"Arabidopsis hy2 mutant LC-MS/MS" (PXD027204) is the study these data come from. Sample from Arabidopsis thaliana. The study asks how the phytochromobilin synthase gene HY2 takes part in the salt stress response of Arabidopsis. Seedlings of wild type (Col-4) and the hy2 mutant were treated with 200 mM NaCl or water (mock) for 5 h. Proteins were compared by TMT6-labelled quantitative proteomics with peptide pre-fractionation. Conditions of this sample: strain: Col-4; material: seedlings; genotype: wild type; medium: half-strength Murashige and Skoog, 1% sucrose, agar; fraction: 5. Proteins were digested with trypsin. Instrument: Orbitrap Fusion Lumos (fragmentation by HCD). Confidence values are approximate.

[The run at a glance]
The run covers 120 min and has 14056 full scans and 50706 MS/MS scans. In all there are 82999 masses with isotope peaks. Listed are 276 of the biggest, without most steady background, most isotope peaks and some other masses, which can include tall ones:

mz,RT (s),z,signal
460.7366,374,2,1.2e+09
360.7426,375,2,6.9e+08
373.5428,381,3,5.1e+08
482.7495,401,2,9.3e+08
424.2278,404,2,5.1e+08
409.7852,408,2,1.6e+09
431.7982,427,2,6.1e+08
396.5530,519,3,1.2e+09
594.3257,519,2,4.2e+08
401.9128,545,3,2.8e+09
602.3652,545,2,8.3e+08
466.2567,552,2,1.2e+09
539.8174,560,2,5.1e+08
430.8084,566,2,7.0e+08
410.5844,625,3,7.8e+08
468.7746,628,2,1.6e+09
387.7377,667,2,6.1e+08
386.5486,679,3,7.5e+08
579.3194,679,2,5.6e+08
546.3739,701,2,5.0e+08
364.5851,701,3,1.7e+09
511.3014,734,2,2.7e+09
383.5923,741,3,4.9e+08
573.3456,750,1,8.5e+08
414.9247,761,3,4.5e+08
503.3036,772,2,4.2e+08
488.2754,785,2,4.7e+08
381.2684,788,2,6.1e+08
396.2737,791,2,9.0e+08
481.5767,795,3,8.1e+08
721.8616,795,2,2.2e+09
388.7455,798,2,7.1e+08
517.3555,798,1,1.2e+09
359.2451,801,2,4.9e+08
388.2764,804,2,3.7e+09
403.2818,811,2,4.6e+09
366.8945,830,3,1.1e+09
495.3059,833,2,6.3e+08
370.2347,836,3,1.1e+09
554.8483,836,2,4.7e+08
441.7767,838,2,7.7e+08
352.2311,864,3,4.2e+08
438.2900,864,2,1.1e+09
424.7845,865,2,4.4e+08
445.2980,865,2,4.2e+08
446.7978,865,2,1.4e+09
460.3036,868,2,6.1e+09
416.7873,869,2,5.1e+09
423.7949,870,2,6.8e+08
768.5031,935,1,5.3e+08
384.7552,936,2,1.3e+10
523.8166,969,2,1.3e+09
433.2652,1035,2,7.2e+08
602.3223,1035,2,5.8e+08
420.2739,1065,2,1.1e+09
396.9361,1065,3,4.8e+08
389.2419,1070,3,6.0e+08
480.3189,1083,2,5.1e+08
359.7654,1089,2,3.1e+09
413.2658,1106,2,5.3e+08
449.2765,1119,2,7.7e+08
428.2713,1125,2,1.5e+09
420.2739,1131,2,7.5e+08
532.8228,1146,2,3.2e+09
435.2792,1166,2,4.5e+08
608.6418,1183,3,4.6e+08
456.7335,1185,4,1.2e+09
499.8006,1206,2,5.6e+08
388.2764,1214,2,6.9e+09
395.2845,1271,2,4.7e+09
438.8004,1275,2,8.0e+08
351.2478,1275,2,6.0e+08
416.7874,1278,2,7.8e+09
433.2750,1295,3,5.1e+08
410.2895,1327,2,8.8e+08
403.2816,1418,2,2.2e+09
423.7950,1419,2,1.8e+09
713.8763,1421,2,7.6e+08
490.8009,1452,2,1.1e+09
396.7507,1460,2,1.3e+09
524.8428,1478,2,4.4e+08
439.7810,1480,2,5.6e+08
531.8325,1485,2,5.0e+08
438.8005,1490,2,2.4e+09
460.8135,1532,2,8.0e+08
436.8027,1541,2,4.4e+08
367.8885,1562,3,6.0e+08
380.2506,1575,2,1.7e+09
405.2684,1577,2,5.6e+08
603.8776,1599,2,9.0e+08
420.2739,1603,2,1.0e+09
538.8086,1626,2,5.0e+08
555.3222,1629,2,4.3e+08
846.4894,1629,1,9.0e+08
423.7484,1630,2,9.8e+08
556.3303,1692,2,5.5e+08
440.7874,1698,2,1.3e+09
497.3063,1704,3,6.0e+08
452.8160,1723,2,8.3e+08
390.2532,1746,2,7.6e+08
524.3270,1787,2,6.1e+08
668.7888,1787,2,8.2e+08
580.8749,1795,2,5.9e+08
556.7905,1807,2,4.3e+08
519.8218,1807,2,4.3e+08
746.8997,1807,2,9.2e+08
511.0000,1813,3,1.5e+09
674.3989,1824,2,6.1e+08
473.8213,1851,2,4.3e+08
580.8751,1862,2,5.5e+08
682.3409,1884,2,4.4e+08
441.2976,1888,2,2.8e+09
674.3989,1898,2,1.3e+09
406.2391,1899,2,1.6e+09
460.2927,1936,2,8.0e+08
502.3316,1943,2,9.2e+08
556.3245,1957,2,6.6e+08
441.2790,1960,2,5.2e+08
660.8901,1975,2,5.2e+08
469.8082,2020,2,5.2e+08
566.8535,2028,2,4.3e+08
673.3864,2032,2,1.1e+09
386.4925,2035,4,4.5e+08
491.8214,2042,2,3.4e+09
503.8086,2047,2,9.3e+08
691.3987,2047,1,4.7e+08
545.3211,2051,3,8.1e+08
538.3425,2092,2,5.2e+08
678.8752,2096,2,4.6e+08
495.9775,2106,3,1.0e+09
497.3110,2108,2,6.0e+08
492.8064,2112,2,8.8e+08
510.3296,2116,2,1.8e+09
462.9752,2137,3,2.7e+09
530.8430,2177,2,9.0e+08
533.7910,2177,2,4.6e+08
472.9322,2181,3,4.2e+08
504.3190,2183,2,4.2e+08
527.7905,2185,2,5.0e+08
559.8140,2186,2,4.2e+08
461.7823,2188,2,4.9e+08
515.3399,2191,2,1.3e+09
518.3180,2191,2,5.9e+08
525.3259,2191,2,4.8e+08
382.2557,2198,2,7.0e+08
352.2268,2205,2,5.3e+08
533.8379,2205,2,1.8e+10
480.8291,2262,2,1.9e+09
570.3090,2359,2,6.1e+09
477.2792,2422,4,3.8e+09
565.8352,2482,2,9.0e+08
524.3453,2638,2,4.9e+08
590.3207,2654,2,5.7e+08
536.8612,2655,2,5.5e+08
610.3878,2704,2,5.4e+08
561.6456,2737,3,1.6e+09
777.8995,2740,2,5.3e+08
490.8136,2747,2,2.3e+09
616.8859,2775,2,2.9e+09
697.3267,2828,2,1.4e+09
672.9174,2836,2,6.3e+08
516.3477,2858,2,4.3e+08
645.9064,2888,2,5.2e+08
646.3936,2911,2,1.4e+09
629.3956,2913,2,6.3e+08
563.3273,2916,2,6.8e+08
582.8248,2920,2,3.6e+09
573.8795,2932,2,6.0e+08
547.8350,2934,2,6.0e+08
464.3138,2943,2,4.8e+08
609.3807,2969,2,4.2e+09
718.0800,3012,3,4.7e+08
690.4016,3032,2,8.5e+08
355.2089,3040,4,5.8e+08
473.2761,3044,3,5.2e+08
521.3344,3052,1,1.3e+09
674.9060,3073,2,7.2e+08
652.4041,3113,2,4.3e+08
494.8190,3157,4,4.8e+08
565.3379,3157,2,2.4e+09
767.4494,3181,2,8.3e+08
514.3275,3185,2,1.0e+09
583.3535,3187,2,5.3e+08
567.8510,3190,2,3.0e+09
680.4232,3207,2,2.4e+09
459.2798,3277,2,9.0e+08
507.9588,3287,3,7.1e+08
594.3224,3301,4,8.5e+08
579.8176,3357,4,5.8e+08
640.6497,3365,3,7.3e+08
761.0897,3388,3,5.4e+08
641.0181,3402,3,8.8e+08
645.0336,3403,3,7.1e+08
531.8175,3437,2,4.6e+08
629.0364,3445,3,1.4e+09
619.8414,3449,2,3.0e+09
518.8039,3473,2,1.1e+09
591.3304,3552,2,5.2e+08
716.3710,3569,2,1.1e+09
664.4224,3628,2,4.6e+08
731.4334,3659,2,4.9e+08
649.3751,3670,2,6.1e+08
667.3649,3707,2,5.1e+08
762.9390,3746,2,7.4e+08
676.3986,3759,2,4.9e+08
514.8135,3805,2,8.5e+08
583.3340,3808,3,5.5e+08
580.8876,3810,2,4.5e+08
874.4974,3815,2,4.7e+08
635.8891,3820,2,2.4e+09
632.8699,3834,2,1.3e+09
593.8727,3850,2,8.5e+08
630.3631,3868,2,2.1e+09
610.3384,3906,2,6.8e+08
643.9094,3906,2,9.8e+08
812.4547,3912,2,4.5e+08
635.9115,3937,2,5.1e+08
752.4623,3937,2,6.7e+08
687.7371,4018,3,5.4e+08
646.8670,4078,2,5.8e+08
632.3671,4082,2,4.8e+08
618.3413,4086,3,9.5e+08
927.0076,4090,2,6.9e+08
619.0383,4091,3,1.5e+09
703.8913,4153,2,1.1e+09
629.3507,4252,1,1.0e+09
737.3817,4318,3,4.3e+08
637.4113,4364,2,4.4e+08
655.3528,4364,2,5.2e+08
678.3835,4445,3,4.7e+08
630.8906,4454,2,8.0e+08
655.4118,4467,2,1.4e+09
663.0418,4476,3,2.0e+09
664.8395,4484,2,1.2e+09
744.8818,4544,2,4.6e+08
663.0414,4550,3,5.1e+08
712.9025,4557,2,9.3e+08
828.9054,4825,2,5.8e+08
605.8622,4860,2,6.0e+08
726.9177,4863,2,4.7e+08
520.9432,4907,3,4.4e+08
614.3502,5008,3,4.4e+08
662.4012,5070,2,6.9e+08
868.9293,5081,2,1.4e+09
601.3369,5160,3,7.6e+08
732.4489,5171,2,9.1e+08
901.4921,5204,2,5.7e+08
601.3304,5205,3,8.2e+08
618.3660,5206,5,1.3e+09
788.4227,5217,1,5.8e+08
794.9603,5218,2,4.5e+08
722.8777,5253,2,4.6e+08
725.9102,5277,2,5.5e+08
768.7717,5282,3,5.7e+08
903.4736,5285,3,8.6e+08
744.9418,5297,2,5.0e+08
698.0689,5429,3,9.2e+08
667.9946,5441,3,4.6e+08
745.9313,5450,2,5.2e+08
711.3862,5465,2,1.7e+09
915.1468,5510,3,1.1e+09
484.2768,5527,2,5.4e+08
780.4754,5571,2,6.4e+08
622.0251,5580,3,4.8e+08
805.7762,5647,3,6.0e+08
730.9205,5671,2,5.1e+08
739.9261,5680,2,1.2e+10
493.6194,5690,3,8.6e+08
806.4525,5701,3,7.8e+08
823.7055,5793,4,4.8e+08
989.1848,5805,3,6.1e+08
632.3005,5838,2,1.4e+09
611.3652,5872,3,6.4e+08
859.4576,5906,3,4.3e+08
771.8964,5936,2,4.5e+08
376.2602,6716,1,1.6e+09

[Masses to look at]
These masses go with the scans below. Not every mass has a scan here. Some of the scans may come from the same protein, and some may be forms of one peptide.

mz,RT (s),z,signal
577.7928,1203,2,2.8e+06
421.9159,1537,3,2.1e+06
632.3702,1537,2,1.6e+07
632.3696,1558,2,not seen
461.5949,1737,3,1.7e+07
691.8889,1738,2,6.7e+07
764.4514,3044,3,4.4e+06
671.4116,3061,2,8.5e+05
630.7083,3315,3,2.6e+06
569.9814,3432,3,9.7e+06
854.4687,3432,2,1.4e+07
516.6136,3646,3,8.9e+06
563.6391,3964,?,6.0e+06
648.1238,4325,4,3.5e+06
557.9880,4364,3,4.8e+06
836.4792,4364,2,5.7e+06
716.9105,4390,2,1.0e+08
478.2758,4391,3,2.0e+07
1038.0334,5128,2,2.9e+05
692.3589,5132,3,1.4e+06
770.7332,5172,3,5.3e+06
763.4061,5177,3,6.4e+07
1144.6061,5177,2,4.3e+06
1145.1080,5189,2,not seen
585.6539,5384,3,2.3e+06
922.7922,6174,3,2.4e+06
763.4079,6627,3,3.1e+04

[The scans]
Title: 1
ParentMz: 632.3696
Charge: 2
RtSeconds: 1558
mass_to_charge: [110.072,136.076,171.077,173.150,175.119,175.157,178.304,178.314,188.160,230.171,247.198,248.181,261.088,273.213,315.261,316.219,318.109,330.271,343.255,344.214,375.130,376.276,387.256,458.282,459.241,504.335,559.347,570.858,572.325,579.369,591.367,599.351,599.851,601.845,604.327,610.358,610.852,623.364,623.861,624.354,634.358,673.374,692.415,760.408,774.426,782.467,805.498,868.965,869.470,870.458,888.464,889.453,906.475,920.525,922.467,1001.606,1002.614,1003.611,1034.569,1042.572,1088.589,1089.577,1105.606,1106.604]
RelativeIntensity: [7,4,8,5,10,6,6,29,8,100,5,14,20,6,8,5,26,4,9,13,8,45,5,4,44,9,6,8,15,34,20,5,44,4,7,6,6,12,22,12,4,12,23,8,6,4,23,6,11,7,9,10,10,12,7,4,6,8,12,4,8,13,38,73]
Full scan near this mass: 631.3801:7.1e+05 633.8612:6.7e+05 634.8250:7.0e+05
Ions assigned:
tag ion: 230.171
y(1): 376.276
b(2): 459.241
y(4): 692.415
y(5): 805.498
parent-NH3^2: 623.861
y(3): 591.367
b(3): 572.325
b(1): 344.214
parent-H2O^2: 623.364
b(4): 673.374
y(6): 920.525
y(2): 504.335
b(6): 888.464
b(5): 760.408
b(6)-H2O: 870.458
a(1): 316.219
Best match: (tmt)-NDLTSQK(tmt) (prob. 99%)
From: Ras-related protein RABD2b (RABD2B, Q9FPJ4)

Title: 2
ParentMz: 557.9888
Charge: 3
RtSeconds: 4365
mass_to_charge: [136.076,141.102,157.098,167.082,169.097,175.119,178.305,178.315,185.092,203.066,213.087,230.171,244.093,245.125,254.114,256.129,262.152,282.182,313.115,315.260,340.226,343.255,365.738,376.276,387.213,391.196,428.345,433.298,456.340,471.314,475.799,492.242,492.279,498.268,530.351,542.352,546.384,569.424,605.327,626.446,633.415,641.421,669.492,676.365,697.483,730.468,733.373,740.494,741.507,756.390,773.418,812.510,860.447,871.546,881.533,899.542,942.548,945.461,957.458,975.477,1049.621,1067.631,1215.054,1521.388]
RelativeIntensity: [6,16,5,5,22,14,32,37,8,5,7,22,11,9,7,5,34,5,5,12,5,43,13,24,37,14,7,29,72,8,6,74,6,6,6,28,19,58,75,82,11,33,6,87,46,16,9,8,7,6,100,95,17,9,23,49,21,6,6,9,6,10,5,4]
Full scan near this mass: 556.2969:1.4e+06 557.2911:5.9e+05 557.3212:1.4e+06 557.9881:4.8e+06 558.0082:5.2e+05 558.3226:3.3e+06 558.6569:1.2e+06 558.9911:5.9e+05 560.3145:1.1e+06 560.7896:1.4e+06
Ions assigned:
y(7): 773.418
b(6): 812.510
y(6): 676.365
b(4): 626.446
y(5): 605.327
y(4): 492.242
b(2): 456.340
b(3): 569.424
b(7): 899.542
b(5): 697.483
b(1): 343.255
y(7)^2: 387.213
y(2): 262.152
b(7)-H2O: 881.533
int. PA: 169.097
tag ion: 230.171
y(8): 860.447
int. PA-CO: 141.102
y(3): 391.196
y(1): 175.119
a(1): 315.260
int. GAD: 244.093
b(9): 1067.631
a(7): 871.546
y(9): 975.477
y(2)-NH3: 245.125
int. SP: 185.092
a(2): 428.345
a(5): 669.492
b(9)-H2O: 1049.621
y(7)-NH3: 756.390
y(9)-H2O: 957.458
int. SP-H2O: 167.082
int. SP-CO: 157.098
int. DS: 203.066
int. PAI: 282.182
int. SPA: 256.129
Best match: (tmt)-LILGADSPAITESR (prob. 99%)
From: Aspartate aminotransferase, cytoplasmic isozyme 1 (ASP2, P46645)

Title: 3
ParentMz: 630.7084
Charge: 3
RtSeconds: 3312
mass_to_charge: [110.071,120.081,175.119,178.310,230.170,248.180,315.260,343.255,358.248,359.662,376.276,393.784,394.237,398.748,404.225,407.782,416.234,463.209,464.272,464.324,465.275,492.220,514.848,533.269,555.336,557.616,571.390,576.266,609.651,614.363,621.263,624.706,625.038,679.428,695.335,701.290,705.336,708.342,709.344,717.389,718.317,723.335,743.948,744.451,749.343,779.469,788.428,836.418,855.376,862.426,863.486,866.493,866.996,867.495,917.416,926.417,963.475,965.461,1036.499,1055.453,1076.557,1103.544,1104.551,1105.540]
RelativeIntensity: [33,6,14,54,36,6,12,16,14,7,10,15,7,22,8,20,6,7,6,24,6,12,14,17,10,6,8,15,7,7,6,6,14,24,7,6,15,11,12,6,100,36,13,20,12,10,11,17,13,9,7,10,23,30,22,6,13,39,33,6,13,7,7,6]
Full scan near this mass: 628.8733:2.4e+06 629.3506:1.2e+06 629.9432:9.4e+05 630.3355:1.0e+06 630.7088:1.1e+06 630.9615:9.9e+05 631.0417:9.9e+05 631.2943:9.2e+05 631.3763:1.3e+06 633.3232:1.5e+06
Ions assigned:
tag ion: 230.170
b(8)^2: 679.428
b(4)^2: 464.324
b(3)^2: 407.782
b(9)^2 13C: 744.451
y(5): 533.269
parent-NH3^3: 625.038
y(1): 175.119
b(5)^2: 514.848
b(2)^2: 358.248
y(9): 963.475
b(9)^2: 743.948
y(10): 1076.557
y(7): 749.343
b(10)^2: 779.469
y(8): 862.426
b(6)^2: 571.390
y(4): 404.225
parent-H2O^3: 624.706
Best match: (tmt)-K(tmt)QVLTLTDEAASR (prob. 99%)
From: Iron-sulfur assembly protein IscA-like 1, mitochondrial (At2g16710, Q8LBM4)

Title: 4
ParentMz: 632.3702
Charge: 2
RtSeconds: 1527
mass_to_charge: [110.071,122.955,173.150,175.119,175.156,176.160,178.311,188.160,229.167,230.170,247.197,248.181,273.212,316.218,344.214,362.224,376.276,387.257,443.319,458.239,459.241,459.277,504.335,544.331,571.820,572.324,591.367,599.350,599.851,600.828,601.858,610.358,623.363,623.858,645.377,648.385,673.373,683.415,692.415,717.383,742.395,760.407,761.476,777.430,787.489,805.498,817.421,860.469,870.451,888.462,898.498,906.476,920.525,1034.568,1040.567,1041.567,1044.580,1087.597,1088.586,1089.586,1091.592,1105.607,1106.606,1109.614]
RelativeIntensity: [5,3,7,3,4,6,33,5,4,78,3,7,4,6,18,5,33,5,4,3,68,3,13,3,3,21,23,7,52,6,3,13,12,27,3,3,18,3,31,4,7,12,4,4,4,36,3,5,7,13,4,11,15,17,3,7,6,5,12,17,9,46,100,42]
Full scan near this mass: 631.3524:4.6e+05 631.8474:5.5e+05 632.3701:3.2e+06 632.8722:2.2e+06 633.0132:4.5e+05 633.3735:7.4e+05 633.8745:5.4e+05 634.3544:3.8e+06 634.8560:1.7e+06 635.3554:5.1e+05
The same precursor as scan 1. Recurring here: that scan's b(5), b(6), y(1), y(2), y(3), y(4), y(5) and y(6).
Ions assigned:
tag ion: 230.170
b(2): 459.241
y(5): 805.498
y(1): 376.276
y(4): 692.415
parent-NH3^2: 623.858
y(3): 591.367
b(3): 572.324
b(4): 673.373
b(1): 344.214
y(6): 920.525
b(6): 888.462
y(2): 504.335
parent-H2O^2: 623.363
b(5): 760.407
b(6)-H2O: 870.451
b(5)-H2O: 742.395
a(1): 316.218
a(6): 860.469
y(5)-H2O: 787.489
a(4): 645.377
a(3): 544.331
Best match: (tmt)-NDLTSQK(tmt) (prob. 99%)
From: Ras-related protein RABD2b (RABD2B, Q9FPJ4)

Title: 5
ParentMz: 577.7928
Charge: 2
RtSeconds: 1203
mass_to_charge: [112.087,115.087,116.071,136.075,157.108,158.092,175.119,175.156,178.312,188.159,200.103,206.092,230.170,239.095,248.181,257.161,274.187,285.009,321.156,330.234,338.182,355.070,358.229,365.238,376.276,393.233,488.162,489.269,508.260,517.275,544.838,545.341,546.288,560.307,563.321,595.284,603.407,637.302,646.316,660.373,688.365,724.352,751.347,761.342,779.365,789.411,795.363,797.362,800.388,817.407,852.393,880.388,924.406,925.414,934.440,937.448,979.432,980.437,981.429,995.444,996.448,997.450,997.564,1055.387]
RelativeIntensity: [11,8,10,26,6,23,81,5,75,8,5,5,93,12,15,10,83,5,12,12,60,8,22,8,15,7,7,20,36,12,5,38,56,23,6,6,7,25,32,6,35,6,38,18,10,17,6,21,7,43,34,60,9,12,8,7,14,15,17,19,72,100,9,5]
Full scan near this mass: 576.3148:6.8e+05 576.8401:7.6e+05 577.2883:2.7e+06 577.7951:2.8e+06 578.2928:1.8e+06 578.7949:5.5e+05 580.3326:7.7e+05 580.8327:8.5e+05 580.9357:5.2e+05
Ions assigned:
tag ion: 230.170
y(1): 175.119
y(2): 338.182
b(5): 817.407
b(4): 688.365
immonium Y: 136.075
y(1)-NH3: 158.092
b(3): 560.307
b(1): 358.229
y(6): 797.362
b(2): 489.269
a(5): 789.411
a(1): 330.234
y(2)-NH3: 321.156
immonium R-NH3: 112.087
b(5)-NH3: 800.388
y(4): 595.284
a(4): 660.373
y(1)-H2O: 157.108
Best match: (tmt)-QMAQEYR (prob. 85%) / something unlisted (prob. 15%)
From: Protein SCO1 homolog 2, mitochondrial (HCC2, Q8LAL0)
Likely interfering peptide: (tmt)-YDENEVR/2 at m/z 577.29, with y(2) 274.187, b(2) 508.260, y(4) 517.275, b(3) 637.302, y(5) 646.316, b(4) 751.347, y(6) 761.342, b(5) 880.388

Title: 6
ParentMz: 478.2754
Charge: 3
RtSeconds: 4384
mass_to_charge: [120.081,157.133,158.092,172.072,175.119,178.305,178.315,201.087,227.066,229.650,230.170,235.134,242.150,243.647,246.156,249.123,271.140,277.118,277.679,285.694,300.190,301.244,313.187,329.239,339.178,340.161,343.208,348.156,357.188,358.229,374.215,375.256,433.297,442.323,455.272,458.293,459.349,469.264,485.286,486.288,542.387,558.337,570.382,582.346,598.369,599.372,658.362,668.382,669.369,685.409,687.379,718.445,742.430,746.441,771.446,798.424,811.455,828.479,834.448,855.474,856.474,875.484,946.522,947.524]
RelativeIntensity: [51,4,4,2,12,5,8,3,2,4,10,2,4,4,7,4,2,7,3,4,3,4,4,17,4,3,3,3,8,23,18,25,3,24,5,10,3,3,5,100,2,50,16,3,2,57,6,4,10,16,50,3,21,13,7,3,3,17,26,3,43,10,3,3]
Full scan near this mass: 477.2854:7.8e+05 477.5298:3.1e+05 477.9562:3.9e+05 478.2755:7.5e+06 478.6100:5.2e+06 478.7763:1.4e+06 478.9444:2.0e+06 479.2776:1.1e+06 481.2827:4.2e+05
Ions assigned:
b(2): 486.288
b(3): 599.372
immonium F: 120.081
y(6): 687.379
y(5): 558.337
y(7): 834.448
b(1): 358.229
y(3): 374.215
b(4): 746.441
y(1): 175.119
a(2): 458.293
b(5): 875.484
tag ion: 230.170
y(6)-H2O: 669.369
y(3)-NH3: 357.188
int. FE: 277.118
y(2): 246.156
int. FE-CO: 249.123
y(1)-NH3: 158.092
int. QL: 242.150
int. AIQ: 313.187
y(8): 947.524
b(3)-NH3: 582.346
b(2)-NH3: 469.264
int. FEA: 348.156
int. EA: 201.087
b(6): 946.522
a(4): 718.445
Best match: (tmt)-QQLFEAIQAR (prob. 99%)
From: Aspartate aminotransferase, cytoplasmic isozyme 1 (ASP2, P46645)

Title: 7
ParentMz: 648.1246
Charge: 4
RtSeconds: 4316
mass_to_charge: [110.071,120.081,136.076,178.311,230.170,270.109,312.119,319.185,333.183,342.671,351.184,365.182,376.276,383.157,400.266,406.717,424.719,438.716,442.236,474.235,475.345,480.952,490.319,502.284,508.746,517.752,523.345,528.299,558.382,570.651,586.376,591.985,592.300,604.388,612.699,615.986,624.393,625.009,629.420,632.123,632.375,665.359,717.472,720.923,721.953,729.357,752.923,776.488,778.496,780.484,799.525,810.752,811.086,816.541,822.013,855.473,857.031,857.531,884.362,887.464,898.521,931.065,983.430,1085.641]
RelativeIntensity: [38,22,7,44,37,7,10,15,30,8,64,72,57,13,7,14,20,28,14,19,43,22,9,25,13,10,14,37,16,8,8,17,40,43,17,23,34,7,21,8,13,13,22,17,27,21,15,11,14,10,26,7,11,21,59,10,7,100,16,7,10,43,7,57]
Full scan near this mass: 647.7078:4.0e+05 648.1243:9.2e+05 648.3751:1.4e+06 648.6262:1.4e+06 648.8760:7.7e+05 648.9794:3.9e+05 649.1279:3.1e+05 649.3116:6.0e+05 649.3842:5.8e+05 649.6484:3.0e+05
Ions assigned:
y(12)^2: 857.531
b(4)^2: 365.182
y(11)^2: 822.013
y(1): 376.276
y(8): 1085.641
y(3): 604.388
y(2): 475.345
y(13)^2: 931.065
b(3): 592.300
immonium H: 110.071
b(3)-CH4SO: 528.299
tag ion: 230.170
b(5)^2: 438.716
y(9)^2: 721.953
b(9)^3: 502.284
immonium F: 120.081
y(4): 717.472
b(4): 729.357
int. ASLK(tmt): 629.420
y(5): 816.541
b(6)^2: 474.235
b(12)^3: 591.985
int. SLK(tmt): 558.382
b(9)^2: 752.923
y(10)^2: 778.496
b(7)-H2O^2: 508.746
parent-CH4SO^4 13C: 632.375
b(4)-CH4SO: 665.359
b(7)^2: 517.752
parent-CH4SO^4: 632.123
y(3)-H2O: 586.376
int. PGD: 270.109
b(13)^3: 625.009
Best match: (tmt)-M(ox)SQHFASLK(tmt)PGDVLEVK(tmt) (prob. 99%)
From: NADH-cytochrome b5 reductase-like protein (CBR2, P83291)

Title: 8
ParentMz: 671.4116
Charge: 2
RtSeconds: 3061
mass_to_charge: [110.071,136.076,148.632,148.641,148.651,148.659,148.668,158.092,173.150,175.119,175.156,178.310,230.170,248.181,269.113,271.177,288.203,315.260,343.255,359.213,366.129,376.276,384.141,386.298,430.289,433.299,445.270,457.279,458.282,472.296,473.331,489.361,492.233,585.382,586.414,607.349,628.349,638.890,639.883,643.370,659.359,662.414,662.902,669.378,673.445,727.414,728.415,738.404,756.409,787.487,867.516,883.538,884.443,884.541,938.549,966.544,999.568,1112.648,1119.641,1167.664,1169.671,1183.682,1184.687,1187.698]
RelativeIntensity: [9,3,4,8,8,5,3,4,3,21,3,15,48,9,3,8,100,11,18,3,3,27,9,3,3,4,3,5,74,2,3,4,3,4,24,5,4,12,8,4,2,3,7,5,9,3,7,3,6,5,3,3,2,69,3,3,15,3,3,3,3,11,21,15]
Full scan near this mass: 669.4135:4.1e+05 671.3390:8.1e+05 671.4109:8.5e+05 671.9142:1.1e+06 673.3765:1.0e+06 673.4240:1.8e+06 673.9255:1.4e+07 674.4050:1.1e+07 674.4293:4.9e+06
Ions assigned:
b(2): 458.282
y(6): 884.541
tag ion: 230.170
y(1): 376.276
y(3): 586.414
b(1): 343.255
y(7): 999.568
a(1): 315.260
y(4): 673.445
parent-NH3^2: 662.902
a(5): 728.415
b(5): 756.409
b(4): 669.378
y(5): 787.487
y(2): 489.361
b(7): 966.544
y(6)-NH3: 867.516
a(7): 938.549
a(2): 430.289
b(5)-H2O: 738.404
Best match: (tmt)-IDPNSPLK(tmt) (prob. 99%)
From: Alcohol dehydrogenase-like 3 (At1g32780, A1L4Y2)

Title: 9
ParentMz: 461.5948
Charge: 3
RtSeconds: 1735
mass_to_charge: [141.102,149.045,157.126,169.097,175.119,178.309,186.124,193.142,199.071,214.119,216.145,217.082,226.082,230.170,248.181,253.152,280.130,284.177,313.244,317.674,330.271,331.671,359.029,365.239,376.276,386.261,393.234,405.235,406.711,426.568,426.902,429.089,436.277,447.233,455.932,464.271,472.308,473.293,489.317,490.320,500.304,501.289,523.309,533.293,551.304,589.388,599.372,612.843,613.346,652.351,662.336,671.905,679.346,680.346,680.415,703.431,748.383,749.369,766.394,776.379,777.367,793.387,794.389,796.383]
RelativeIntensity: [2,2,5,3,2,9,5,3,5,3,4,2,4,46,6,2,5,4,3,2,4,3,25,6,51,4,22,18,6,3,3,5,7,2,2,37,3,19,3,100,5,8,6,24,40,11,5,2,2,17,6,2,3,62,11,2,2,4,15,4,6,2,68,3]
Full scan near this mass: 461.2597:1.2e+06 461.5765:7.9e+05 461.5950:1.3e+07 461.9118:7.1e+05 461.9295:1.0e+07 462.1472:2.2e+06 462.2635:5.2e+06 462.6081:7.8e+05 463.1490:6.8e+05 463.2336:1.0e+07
Ions assigned:
y(2): 490.320
b(5): 794.389
b(4): 680.346
y(1): 376.276
tag ion: 230.170
b(3): 551.304
b(2): 464.271
b(3)-H2O: 533.293
b(1): 393.234
y(2)-NH3: 473.293
a(4): 652.351
a(5): 766.394
y(3): 589.388
a(2): 436.277
a(3): 523.309
b(4)-H2O: 662.336
a(1): 365.239
b(5)-NH3: 777.367
int. SE-H2O: 199.071
int. NV-CO: 186.124
b(5)-H2O: 776.379
y(2)-H2O: 472.308
int. NV: 214.119
int. SE: 217.082
y(4): 703.431
Best match: (tmt)-YASENVNK(tmt) (prob. 99%)
From: Ras-related protein RABD2b (RABD2B, Q9FPJ4) (or a close relative)

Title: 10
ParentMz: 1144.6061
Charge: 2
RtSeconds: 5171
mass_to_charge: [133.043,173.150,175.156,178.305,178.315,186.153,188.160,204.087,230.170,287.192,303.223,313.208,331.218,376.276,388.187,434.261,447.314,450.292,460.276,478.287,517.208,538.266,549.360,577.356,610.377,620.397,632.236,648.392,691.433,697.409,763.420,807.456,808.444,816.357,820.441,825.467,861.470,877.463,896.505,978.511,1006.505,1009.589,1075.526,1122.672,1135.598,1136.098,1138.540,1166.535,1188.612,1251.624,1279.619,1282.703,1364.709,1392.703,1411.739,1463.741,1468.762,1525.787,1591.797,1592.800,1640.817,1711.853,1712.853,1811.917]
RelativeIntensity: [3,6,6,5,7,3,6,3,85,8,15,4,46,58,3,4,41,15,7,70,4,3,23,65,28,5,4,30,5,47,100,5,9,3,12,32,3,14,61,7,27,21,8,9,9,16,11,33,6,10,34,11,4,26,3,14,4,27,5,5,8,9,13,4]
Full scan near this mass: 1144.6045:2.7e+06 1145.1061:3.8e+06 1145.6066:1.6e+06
Ions assigned:
b(5): 763.420
tag ion: 230.170
b(2): 478.287
b(3): 577.356
y(6): 896.505
y(1): 376.276
y(4): 697.409
b(1): 331.218
y(2): 447.314
b(10): 1279.619
b(9): 1166.535
y(5): 825.467
b(4): 648.392
y(3): 610.377
y(12): 1525.787
b(8): 1006.505
b(11): 1392.703
a(3): 549.360
y(7): 1009.589
parent-NH3^2: 1136.098
a(1): 303.223
a(2): 450.292
b(7): 877.463
b(12): 1463.741
y(14) 13C: 1712.853
b(6): 820.441
y(9): 1282.703
a(9): 1138.540
a(10): 1251.624
y(14): 1711.853
y(5)-NH3: 808.444
y(8): 1122.672
parent-H2O^2: 1135.598
y(13): 1640.817
a(8): 978.511
b(2)-H2O: 460.276
b(13) 13C: 1592.800
b(13): 1591.797
y(5)-H2O: 807.456
a(4): 620.397
y(11): 1468.762
a(11): 1364.709
immonium C(cam): 133.043
y(10): 1411.739
Best match: (tmt)-TFVADGGEC(cam)LIAQSYAK(tmt) (prob. 99%)
From: Aspartate aminotransferase, cytoplasmic isozyme 1 (ASP2, P46645)

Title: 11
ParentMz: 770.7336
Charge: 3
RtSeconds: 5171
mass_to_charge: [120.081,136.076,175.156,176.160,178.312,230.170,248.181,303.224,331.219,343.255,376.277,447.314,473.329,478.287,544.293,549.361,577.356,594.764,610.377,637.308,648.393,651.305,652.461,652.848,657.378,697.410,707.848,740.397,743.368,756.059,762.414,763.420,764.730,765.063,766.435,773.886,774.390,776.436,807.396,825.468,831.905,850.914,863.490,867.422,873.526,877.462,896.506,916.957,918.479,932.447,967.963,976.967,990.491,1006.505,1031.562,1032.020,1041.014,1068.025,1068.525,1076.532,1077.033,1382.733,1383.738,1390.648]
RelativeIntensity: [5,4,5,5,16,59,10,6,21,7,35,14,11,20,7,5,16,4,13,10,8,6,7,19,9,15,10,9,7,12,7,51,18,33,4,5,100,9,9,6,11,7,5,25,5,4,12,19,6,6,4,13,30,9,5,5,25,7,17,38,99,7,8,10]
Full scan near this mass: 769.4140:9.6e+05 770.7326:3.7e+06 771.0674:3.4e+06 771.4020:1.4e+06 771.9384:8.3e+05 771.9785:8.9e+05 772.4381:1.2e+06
Ions assigned: nothing assigned
Best match: no peptide assigned

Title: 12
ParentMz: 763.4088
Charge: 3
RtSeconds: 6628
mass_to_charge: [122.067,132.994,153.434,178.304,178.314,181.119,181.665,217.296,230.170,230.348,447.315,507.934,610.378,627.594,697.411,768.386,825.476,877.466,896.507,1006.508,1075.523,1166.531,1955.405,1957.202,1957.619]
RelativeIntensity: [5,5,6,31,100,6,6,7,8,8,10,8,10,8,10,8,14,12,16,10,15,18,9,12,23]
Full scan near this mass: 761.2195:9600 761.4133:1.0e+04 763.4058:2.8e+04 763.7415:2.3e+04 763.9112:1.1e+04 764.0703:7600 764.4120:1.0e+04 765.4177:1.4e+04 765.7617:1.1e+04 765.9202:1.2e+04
The same neutral mass as scan 10, in a different charge state, but 24 min later. Shared peaks include scan 10's b(7), b(8), b(9), y(2), y(3), y(4), y(5) and y(6).
Ions assigned:
b(9): 1166.531
y(6): 896.507
y(5): 825.476
b(7): 877.466
y(2): 447.315
y(3): 610.378
y(4): 697.411
b(8): 1006.508
tag ion: 230.170
Best match: (tmt)-TFVADGGEC(cam)LIAQSYAK(tmt) (prob. 99%)
From: Aspartate aminotransferase, cytoplasmic isozyme 1 (ASP2, P46645)

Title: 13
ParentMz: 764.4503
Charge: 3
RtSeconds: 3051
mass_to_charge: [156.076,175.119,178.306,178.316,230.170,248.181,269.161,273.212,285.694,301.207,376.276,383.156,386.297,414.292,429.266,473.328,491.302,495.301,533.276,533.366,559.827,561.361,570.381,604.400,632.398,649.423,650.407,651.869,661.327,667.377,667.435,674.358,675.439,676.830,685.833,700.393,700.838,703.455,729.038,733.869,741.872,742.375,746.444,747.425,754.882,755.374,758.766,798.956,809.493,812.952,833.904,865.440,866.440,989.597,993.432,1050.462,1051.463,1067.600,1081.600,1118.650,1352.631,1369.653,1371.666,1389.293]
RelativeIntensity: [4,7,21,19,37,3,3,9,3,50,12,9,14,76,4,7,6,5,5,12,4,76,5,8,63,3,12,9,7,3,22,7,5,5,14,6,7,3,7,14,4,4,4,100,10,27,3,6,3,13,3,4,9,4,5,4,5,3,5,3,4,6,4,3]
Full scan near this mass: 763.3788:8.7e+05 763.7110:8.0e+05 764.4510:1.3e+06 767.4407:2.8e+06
Ions assigned:
tag ion: 230.170
y(4): 667.435
b(11)^2: 812.952
y(1): 376.276
y(4)-NH3: 650.407
b(8)^2: 651.869
b(4): 674.358
y(2): 473.328
b(9)^2: 700.393
y(3): 570.381
y(7)^2: 495.301
b(6)^2: 559.827
y(7): 989.597
y(3)^2: 285.694
parent-NH3^3: 758.766
y(11)^2: 809.493
y(4)-H2O: 649.423
b(6): 1118.650
Best match: (tmt)-DLTDSK(tmt)PSPPQPPPK(tmt) (prob. 90%)
From: DUF7733 domain-containing protein (At5g23920, A0A178U9Q7)

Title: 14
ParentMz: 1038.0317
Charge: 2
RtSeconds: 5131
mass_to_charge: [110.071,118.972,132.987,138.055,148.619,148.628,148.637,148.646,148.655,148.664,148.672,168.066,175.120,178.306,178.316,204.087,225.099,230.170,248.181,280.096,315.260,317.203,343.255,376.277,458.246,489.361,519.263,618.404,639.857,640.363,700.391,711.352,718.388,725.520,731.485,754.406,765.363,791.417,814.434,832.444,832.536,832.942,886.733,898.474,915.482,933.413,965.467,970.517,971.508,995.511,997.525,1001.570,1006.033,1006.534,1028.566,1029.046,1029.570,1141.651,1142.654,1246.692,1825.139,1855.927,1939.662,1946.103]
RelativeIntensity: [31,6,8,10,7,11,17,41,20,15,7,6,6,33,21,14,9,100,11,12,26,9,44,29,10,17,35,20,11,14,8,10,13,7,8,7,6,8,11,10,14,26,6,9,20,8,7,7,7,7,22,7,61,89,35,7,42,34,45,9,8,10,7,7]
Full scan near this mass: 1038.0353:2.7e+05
Ions assigned:
tag ion: 230.170
parent-CH4SO^2 13C: 1006.534
parent-CH4SO^2: 1006.033
b(3): 519.263
y(1): 376.277
y(3): 618.404
y(2): 489.361
y(5): 832.536
y(8): 1246.692
b(1): 317.203
y(4): 731.485
b(5)-CH4SO: 765.363
Best match: (tmt)-SSDM(ox)YNNWTIELK(tmt) (prob. 90%)
From: Aspartate aminotransferase, cytoplasmic isozyme 1 (ASP2, P46645)

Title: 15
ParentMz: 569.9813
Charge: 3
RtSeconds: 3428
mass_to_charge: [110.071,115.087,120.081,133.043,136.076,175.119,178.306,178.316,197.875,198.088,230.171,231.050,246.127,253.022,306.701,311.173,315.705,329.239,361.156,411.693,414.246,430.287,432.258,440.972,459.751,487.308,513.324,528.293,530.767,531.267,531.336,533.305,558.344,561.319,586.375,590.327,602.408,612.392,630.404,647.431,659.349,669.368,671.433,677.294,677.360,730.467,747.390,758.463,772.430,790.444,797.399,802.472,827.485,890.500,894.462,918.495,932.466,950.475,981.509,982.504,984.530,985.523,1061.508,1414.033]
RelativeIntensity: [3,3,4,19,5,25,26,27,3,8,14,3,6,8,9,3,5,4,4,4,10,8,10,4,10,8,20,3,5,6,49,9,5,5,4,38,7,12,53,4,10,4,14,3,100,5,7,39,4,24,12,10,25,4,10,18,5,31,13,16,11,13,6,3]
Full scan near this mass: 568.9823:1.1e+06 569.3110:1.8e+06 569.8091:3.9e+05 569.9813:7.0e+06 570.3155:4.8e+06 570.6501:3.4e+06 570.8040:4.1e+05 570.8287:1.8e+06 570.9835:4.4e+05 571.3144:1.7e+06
Ions assigned:
y(7): 677.360
b(4): 630.404
b(3): 531.336
b(5): 758.463
y(6): 590.327
y(9): 950.475
y(1): 175.119
y(8): 790.444
b(3)-H2O: 513.324
immonium C(cam): 133.043
b(6): 918.495
tag ion: 230.171
b(4)-H2O: 612.392
y(7)-H2O: 659.349
y(4): 432.258
y(4)-H2O: 414.246
y(5): 533.305
b(2): 430.287
a(4): 602.408
y(10)-NH3: 1061.508
y(10)-H2O^2 13C: 531.267
y(10)-H2O^2: 530.767
a(5): 730.467
y(9)-H2O: 932.466
a(6): 890.500
b(1): 329.239
y(8)-H2O: 772.430
int. C(cam)LS: 361.156
Best match: (tmt)-VTTVQC(cam)LSGTGSLR (prob. 99%)
From: Aspartate aminotransferase, cytoplasmic isozyme 1 (ASP2, P46645)

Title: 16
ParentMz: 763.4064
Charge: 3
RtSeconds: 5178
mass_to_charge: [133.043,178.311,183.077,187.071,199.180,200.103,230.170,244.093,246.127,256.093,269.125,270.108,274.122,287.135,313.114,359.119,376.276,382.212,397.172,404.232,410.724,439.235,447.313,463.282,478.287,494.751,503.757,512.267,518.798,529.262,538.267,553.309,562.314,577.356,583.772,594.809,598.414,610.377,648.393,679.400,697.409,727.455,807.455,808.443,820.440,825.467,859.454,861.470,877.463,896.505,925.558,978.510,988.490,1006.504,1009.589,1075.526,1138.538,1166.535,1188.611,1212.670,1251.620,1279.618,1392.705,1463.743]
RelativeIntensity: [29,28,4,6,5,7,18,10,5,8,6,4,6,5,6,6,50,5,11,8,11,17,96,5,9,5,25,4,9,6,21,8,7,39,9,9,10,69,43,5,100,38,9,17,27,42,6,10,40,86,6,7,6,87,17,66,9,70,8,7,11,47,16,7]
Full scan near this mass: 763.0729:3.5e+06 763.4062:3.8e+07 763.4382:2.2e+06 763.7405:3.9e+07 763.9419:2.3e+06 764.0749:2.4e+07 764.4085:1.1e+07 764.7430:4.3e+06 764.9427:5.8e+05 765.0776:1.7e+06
Same neutral mass as scan 10, in a different charge state and at about the same time. Recurring here: scan 10's b(12), y(1), y(2), y(3), y(4), y(5), y(6) and y(7).
Ions assigned:
y(4): 697.409
y(2): 447.313
b(8): 1006.504
y(6): 896.505
b(9): 1166.535
y(3): 610.377
y(1): 376.276
b(10): 1279.618
b(4): 648.393
y(5): 825.467
b(7): 877.463
b(3): 577.356
immonium C(cam): 133.043
b(6): 820.440
tag ion: 230.170
y(5)-NH3: 808.443
y(7): 1009.589
b(11): 1392.705
a(10): 1251.620
int. ADG: 244.093
b(2): 478.287
a(9): 1138.538
y(5)-H2O: 807.455
y(5)-H2O^2: 404.232
a(8): 978.510
b(12): 1463.743
int. AQ: 200.103
int. AQS-H2O: 269.125
b(8)-H2O: 988.490
int. AD: 187.071
b(7)-H2O: 859.454
int. DGGE: 359.119
int. C(cam)L: 274.122
int. C(cam)L-CO: 246.127
int. AQS: 287.135
y(4)-H2O: 679.400
Best match: (tmt)-TFVADGGEC(cam)LIAQSYAK(tmt) (prob. 99%)
From: Aspartate aminotransferase, cytoplasmic isozyme 1 (ASP2, P46645)

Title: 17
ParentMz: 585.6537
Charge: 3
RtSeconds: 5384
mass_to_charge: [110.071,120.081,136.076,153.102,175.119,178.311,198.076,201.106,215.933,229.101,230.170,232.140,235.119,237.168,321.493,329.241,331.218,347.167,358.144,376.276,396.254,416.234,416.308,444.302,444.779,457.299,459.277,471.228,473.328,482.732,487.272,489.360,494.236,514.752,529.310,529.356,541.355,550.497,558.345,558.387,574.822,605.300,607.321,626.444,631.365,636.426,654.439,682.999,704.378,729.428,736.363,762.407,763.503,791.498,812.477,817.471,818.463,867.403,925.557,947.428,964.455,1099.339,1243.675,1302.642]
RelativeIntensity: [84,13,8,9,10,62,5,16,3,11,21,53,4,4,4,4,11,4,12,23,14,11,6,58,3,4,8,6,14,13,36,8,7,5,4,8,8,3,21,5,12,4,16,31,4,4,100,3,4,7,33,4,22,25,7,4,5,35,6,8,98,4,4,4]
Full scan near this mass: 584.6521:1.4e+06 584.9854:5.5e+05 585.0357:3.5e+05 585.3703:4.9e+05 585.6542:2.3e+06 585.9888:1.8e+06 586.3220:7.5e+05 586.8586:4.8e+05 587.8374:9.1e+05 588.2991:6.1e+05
Ions assigned:
b(4): 654.439
y(8): 964.455
immonium H: 110.071
b(2): 444.302
y(2): 232.140
y(7): 867.403
y(6): 736.363
a(4): 626.444
b(5): 791.498
a(5): 763.503
tag ion: 230.170
int. PM-CO: 201.106
y(5): 607.321
b(5)^2: 396.254
immonium F: 120.081
y(8)^2: 482.732
int. PME: 358.144
b(8)^2: 574.822
int. PM: 229.101
b(1): 331.218
y(1): 175.119
y(8)-NH3: 947.428
b(3): 541.355
y(4): 494.236
int. PMEL: 471.228
a(2): 416.308
y(3): 347.167
b(4)-H2O: 636.426
b(11)^2: 762.407
b(9)^2: 631.365
int. HP: 235.119
b(6)^2: 444.779
Best match: (tmt)-TLPLHPMELFDGR (prob. 99%)
From: Alcohol dehydrogenase-like 3 (At1g32780, A1L4Y2)

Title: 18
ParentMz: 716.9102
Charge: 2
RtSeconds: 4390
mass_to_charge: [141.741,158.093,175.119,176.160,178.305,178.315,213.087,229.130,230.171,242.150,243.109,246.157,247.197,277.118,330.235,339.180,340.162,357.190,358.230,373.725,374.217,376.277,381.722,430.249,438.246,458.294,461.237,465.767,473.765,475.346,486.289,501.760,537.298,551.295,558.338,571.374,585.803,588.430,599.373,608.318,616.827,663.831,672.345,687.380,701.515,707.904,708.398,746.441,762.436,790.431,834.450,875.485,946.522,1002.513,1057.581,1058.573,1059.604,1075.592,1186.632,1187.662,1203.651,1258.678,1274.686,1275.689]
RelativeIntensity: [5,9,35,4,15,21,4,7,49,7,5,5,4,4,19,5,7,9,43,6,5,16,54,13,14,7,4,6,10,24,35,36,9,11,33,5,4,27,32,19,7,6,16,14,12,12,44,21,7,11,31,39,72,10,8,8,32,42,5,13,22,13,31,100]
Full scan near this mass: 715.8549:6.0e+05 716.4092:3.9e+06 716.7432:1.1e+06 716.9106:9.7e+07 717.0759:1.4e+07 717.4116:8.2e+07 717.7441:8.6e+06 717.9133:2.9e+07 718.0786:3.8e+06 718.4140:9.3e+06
Same neutral mass as scan 6, at another charge and at about the same time. Shared peaks include that scan's b(5), b(6), y(1), y(2), y(3), y(5), y(6) and y(7).
Ions assigned:
b(6): 946.522
tag ion: 230.171
parent-NH3^2: 708.398
b(1): 358.230
y(9): 1075.592
b(5): 875.485
y(1): 175.119
b(2): 486.289
y(5): 558.338
b(3): 599.373
b(7): 1059.604
y(7): 834.450
b(4): 746.441
a(1): 330.235
y(6): 687.380
b(8): 1187.662
parent-H2O^2: 707.904
y(1)-NH3: 158.093
y(3)-NH3: 357.190
y(9)-NH3: 1058.573
y(9)-H2O: 1057.581
y(2)-NH3: 229.130
a(2): 458.294
int. QL: 242.150
y(3): 374.217
a(3): 571.374
y(2): 246.157
int. FE: 277.118
int. LFEA: 461.237
Best match: (tmt)-QQLFEAIQAR (prob. 99%)
From: Aspartate aminotransferase, cytoplasmic isozyme 1 (ASP2, P46645)

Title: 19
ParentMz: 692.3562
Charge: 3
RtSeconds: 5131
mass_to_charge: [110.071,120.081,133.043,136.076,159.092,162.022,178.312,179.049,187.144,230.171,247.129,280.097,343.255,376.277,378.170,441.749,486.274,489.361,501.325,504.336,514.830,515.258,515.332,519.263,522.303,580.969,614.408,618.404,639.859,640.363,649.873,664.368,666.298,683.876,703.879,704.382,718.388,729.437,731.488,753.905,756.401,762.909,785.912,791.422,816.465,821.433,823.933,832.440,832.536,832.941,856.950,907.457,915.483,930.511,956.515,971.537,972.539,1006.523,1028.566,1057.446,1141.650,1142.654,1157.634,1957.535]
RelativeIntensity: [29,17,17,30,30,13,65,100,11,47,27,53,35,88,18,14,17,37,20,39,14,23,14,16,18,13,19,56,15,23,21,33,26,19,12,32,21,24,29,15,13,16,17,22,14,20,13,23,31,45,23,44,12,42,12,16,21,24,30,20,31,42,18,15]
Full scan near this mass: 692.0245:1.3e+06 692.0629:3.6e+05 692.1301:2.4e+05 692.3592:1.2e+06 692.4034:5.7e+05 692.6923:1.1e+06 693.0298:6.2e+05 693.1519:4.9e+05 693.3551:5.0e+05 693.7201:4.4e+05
The same neutral mass as scan 14, at another charge and at about the same time. Shared peaks include scan 14's b(3), y(1), y(2), y(3), y(4) and y(5).
Ions assigned:
y(1): 376.277
y(3): 618.404
tag ion: 230.171
y(2): 489.361
y(5): 832.536
immonium W: 159.092
immonium Y: 136.076
y(4): 731.488
b(4): 666.298
b(7): 1057.446
b(3): 519.263
Best match: (tmt)-SSDM(ox)YNNWTIELK(tmt) (prob. 99%)
From: Aspartate aminotransferase, cytoplasmic isozyme 1 (ASP2, P46645)

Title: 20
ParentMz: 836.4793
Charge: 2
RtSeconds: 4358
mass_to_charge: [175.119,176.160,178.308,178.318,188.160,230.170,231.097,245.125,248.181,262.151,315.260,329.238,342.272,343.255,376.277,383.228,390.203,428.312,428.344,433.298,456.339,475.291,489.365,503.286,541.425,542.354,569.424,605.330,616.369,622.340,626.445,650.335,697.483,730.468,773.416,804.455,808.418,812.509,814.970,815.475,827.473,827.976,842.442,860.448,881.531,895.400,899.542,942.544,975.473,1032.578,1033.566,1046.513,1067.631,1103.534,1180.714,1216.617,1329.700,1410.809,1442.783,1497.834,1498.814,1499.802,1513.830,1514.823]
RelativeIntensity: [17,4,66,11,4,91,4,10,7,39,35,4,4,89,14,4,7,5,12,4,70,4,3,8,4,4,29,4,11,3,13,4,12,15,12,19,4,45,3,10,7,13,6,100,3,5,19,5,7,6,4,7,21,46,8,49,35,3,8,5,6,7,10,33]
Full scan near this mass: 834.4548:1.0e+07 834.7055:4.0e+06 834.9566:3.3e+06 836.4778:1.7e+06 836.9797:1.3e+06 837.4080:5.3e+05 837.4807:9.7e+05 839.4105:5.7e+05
The same neutral mass as scan 2, in a different charge state and at about the same time. Shared peaks include scan 2's b(7), b(9), y(1), y(2), y(5), y(7), y(8) and y(9).
Ions assigned:
y(8): 860.448
tag ion: 230.170
b(1): 343.255
b(2): 456.339
y(12): 1216.617
y(11): 1103.534
b(6): 812.509
y(2): 262.151
a(1): 315.260
y(13): 1329.700
b(3): 569.424
b(9): 1067.631
b(7): 899.542
y(1): 175.119
parent-H2O^2 13C: 827.976
b(4): 626.445
b(5): 697.483
a(2): 428.344
y(7): 773.416
y(2)-NH3: 245.125
b(10): 1180.714
y(10): 1046.513
y(9): 975.473
parent-H2O^2: 827.473
y(8)-H2O: 842.442
b(13): 1497.834
int. PAIT: 383.228
int. TE: 231.097
a(3): 541.425
y(5): 605.330
b(7)-H2O: 881.531
b(12): 1410.809
Best match: (tmt)-LILGADSPAITESR (prob. 99%)
From: Aspartate aminotransferase, cytoplasmic isozyme 1 (ASP2, P46645)

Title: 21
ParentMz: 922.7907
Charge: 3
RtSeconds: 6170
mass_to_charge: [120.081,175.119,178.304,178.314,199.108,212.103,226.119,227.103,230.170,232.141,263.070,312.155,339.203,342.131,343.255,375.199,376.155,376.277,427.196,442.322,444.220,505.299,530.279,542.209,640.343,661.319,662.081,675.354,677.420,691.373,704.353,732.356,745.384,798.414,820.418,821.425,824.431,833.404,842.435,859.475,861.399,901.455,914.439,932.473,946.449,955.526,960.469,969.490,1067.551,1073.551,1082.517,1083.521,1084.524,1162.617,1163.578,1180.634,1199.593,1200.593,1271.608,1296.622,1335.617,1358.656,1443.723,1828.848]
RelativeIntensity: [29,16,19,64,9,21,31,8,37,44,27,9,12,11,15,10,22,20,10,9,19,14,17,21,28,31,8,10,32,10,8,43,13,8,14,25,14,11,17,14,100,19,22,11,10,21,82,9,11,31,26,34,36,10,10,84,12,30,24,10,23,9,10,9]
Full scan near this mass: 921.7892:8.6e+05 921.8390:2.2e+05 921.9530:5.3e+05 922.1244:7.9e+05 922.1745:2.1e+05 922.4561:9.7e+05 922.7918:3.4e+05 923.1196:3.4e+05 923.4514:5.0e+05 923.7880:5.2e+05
Ions assigned: nothing assigned
Best match: none found

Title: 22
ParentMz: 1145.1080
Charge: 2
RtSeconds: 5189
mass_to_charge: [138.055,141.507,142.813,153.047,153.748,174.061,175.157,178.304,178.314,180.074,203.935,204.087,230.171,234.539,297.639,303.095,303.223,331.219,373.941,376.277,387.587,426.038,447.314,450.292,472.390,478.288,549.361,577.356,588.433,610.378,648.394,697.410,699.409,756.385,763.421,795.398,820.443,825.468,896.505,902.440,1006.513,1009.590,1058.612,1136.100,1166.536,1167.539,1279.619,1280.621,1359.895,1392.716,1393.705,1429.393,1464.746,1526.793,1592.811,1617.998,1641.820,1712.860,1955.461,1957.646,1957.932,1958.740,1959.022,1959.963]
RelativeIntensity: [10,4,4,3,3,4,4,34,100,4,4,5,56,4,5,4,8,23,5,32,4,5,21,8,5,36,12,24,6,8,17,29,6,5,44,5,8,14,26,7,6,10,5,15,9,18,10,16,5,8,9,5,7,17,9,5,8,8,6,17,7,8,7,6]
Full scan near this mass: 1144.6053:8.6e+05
Ions assigned:
tag ion: 230.171
b(5): 763.421
b(2): 478.288
y(1): 376.277
y(4): 697.410
y(6): 896.505
b(3): 577.356
b(1): 331.219
y(2): 447.314
b(9) 13C: 1167.539
b(4): 648.394
b(10) 13C: 1280.621
parent-NH3^2: 1136.100
y(5): 825.468
a(3): 549.361
b(10): 1279.619
y(7): 1009.590
b(9): 1166.536
b(11): 1392.716
a(1): 303.223
b(6): 820.443
y(3): 610.378
a(2): 450.292
b(8): 1006.513
Best match: (tmt)-TFVADGGEC(cam)LIAQSYAK(tmt) at M+1 (prob. 99%)
From: Aspartate aminotransferase, cytoplasmic isozyme 1 (ASP2, P46645)

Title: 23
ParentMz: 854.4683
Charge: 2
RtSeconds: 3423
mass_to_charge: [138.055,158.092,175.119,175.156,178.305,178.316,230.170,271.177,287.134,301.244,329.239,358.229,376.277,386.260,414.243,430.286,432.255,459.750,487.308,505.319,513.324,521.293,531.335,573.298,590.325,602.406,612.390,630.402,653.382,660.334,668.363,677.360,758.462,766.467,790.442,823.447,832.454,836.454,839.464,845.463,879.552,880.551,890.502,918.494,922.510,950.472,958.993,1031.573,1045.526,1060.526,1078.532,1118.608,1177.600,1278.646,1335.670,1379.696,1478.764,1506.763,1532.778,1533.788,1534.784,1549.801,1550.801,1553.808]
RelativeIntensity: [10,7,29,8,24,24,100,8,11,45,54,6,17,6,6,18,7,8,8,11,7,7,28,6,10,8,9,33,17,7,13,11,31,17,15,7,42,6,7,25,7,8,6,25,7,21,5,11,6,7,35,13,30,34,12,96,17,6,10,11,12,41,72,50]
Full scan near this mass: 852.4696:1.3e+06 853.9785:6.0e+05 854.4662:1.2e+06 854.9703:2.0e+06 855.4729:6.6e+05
Same neutral mass as scan 15, in a different charge state and at about the same time. Recurring here: that scan's b(5), b(6), y(1), y(4), y(6), y(7), y(8) and y(9).
Ions assigned:
tag ion: 230.170
y(13): 1379.696
b(1): 329.239
a(1): 301.244
y(10): 1078.532
y(12): 1278.646
b(4): 630.402
b(5): 758.462
y(11): 1177.600
y(1): 175.119
b(3): 531.335
b(6): 918.494
parent-H2O^2: 845.463
y(9): 950.472
b(2): 430.286
y(8): 790.442
b(8): 1118.608
b(7): 1031.573
y(7): 677.360
y(6): 590.325
b(4)-H2O: 612.390
y(2)-NH3: 271.177
a(4): 602.406
y(1)-NH3: 158.092
y(7)-NH3: 660.334
y(10)-H2O: 1060.526
y(4): 432.255
b(3)-H2O: 513.324
y(4)-H2O: 414.243
y(6)-NH3: 573.298
a(6): 890.502
Best match: (tmt)-VTTVQC(cam)LSGTGSLR (prob. 99%)
From: Aspartate aminotransferase, cytoplasmic isozyme 1 (ASP2, P46645)

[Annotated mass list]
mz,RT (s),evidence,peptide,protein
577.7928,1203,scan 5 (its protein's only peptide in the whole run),(tmt)-QMAQEYR,HCC2 (rests on one peptide)
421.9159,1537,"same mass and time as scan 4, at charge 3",(tmt)-NDLTSQK(tmt),RABD2B
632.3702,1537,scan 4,(tmt)-NDLTSQK(tmt),RABD2B
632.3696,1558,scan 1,(tmt)-NDLTSQK(tmt),RABD2B
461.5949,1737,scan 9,(tmt)-YASENVNK(tmt),RABD2B (or a close relative)
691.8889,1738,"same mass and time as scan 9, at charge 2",(tmt)-YASENVNK(tmt),RABD2B (or a close relative)
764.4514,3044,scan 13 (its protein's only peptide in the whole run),(tmt)-DLTDSK(tmt)PSPPQPPPK(tmt),DUF7733 domain-containing protein (A0A178U9Q7) (rests on one peptide)
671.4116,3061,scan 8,(tmt)-IDPNSPLK(tmt),At1g32780
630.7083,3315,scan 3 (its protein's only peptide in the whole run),(tmt)-K(tmt)QVLTLTDEAASR,At2g16710 (rests on one peptide)
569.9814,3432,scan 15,(tmt)-VTTVQC(cam)LSGTGSLR,ASP2
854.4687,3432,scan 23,(tmt)-VTTVQC(cam)LSGTGSLR,ASP2
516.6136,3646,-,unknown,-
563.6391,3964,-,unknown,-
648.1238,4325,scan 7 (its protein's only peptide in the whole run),(tmt)-M(ox)SQHFASLK(tmt)PGDVLEVK(tmt),CBR2 (rests on one peptide)
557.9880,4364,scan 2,(tmt)-LILGADSPAITESR,ASP2
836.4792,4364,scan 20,(tmt)-LILGADSPAITESR,ASP2
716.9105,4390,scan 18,(tmt)-QQLFEAIQAR,ASP2
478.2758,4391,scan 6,(tmt)-QQLFEAIQAR,ASP2
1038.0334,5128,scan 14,(tmt)-SSDM(ox)YNNWTIELK(tmt),ASP2
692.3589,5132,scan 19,(tmt)-SSDM(ox)YNNWTIELK(tmt),ASP2
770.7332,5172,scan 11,unknown,-
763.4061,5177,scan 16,(tmt)-TFVADGGEC(cam)LIAQSYAK(tmt),ASP2
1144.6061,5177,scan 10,(tmt)-TFVADGGEC(cam)LIAQSYAK(tmt),ASP2
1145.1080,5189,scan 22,(tmt)-TFVADGGEC(cam)LIAQSYAK(tmt) at M+1,ASP2
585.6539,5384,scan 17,(tmt)-TLPLHPMELFDGR,At1g32780
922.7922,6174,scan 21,unknown,-
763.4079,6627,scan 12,(tmt)-TFVADGGEC(cam)LIAQSYAK(tmt),ASP2

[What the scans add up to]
- Scans 1, 4 and 9: 2 peptides of Ras-related protein RABD2b (RABD2B, Q9FPJ4). These scans cover residues 109-116 and 123-129 of its 202 residues. 1 of the peptides could also come from a close relative.
- Scans 2, 6, 10, 12, 14, 15, 16, 18, 19, 20, 22 and 23: 5 peptides of Aspartate aminotransferase, cytoplasmic isozyme 1 (ASP2, P46645). These scans cover residues 85-112, 235-251, 305-317 and 328-337 of its 405 residues.
- Scans 8 and 17: 2 peptides of Alcohol dehydrogenase-like 3 (At1g32780, A1L4Y2). These scans cover residues 174-181 and 314-326 of its 394 residues.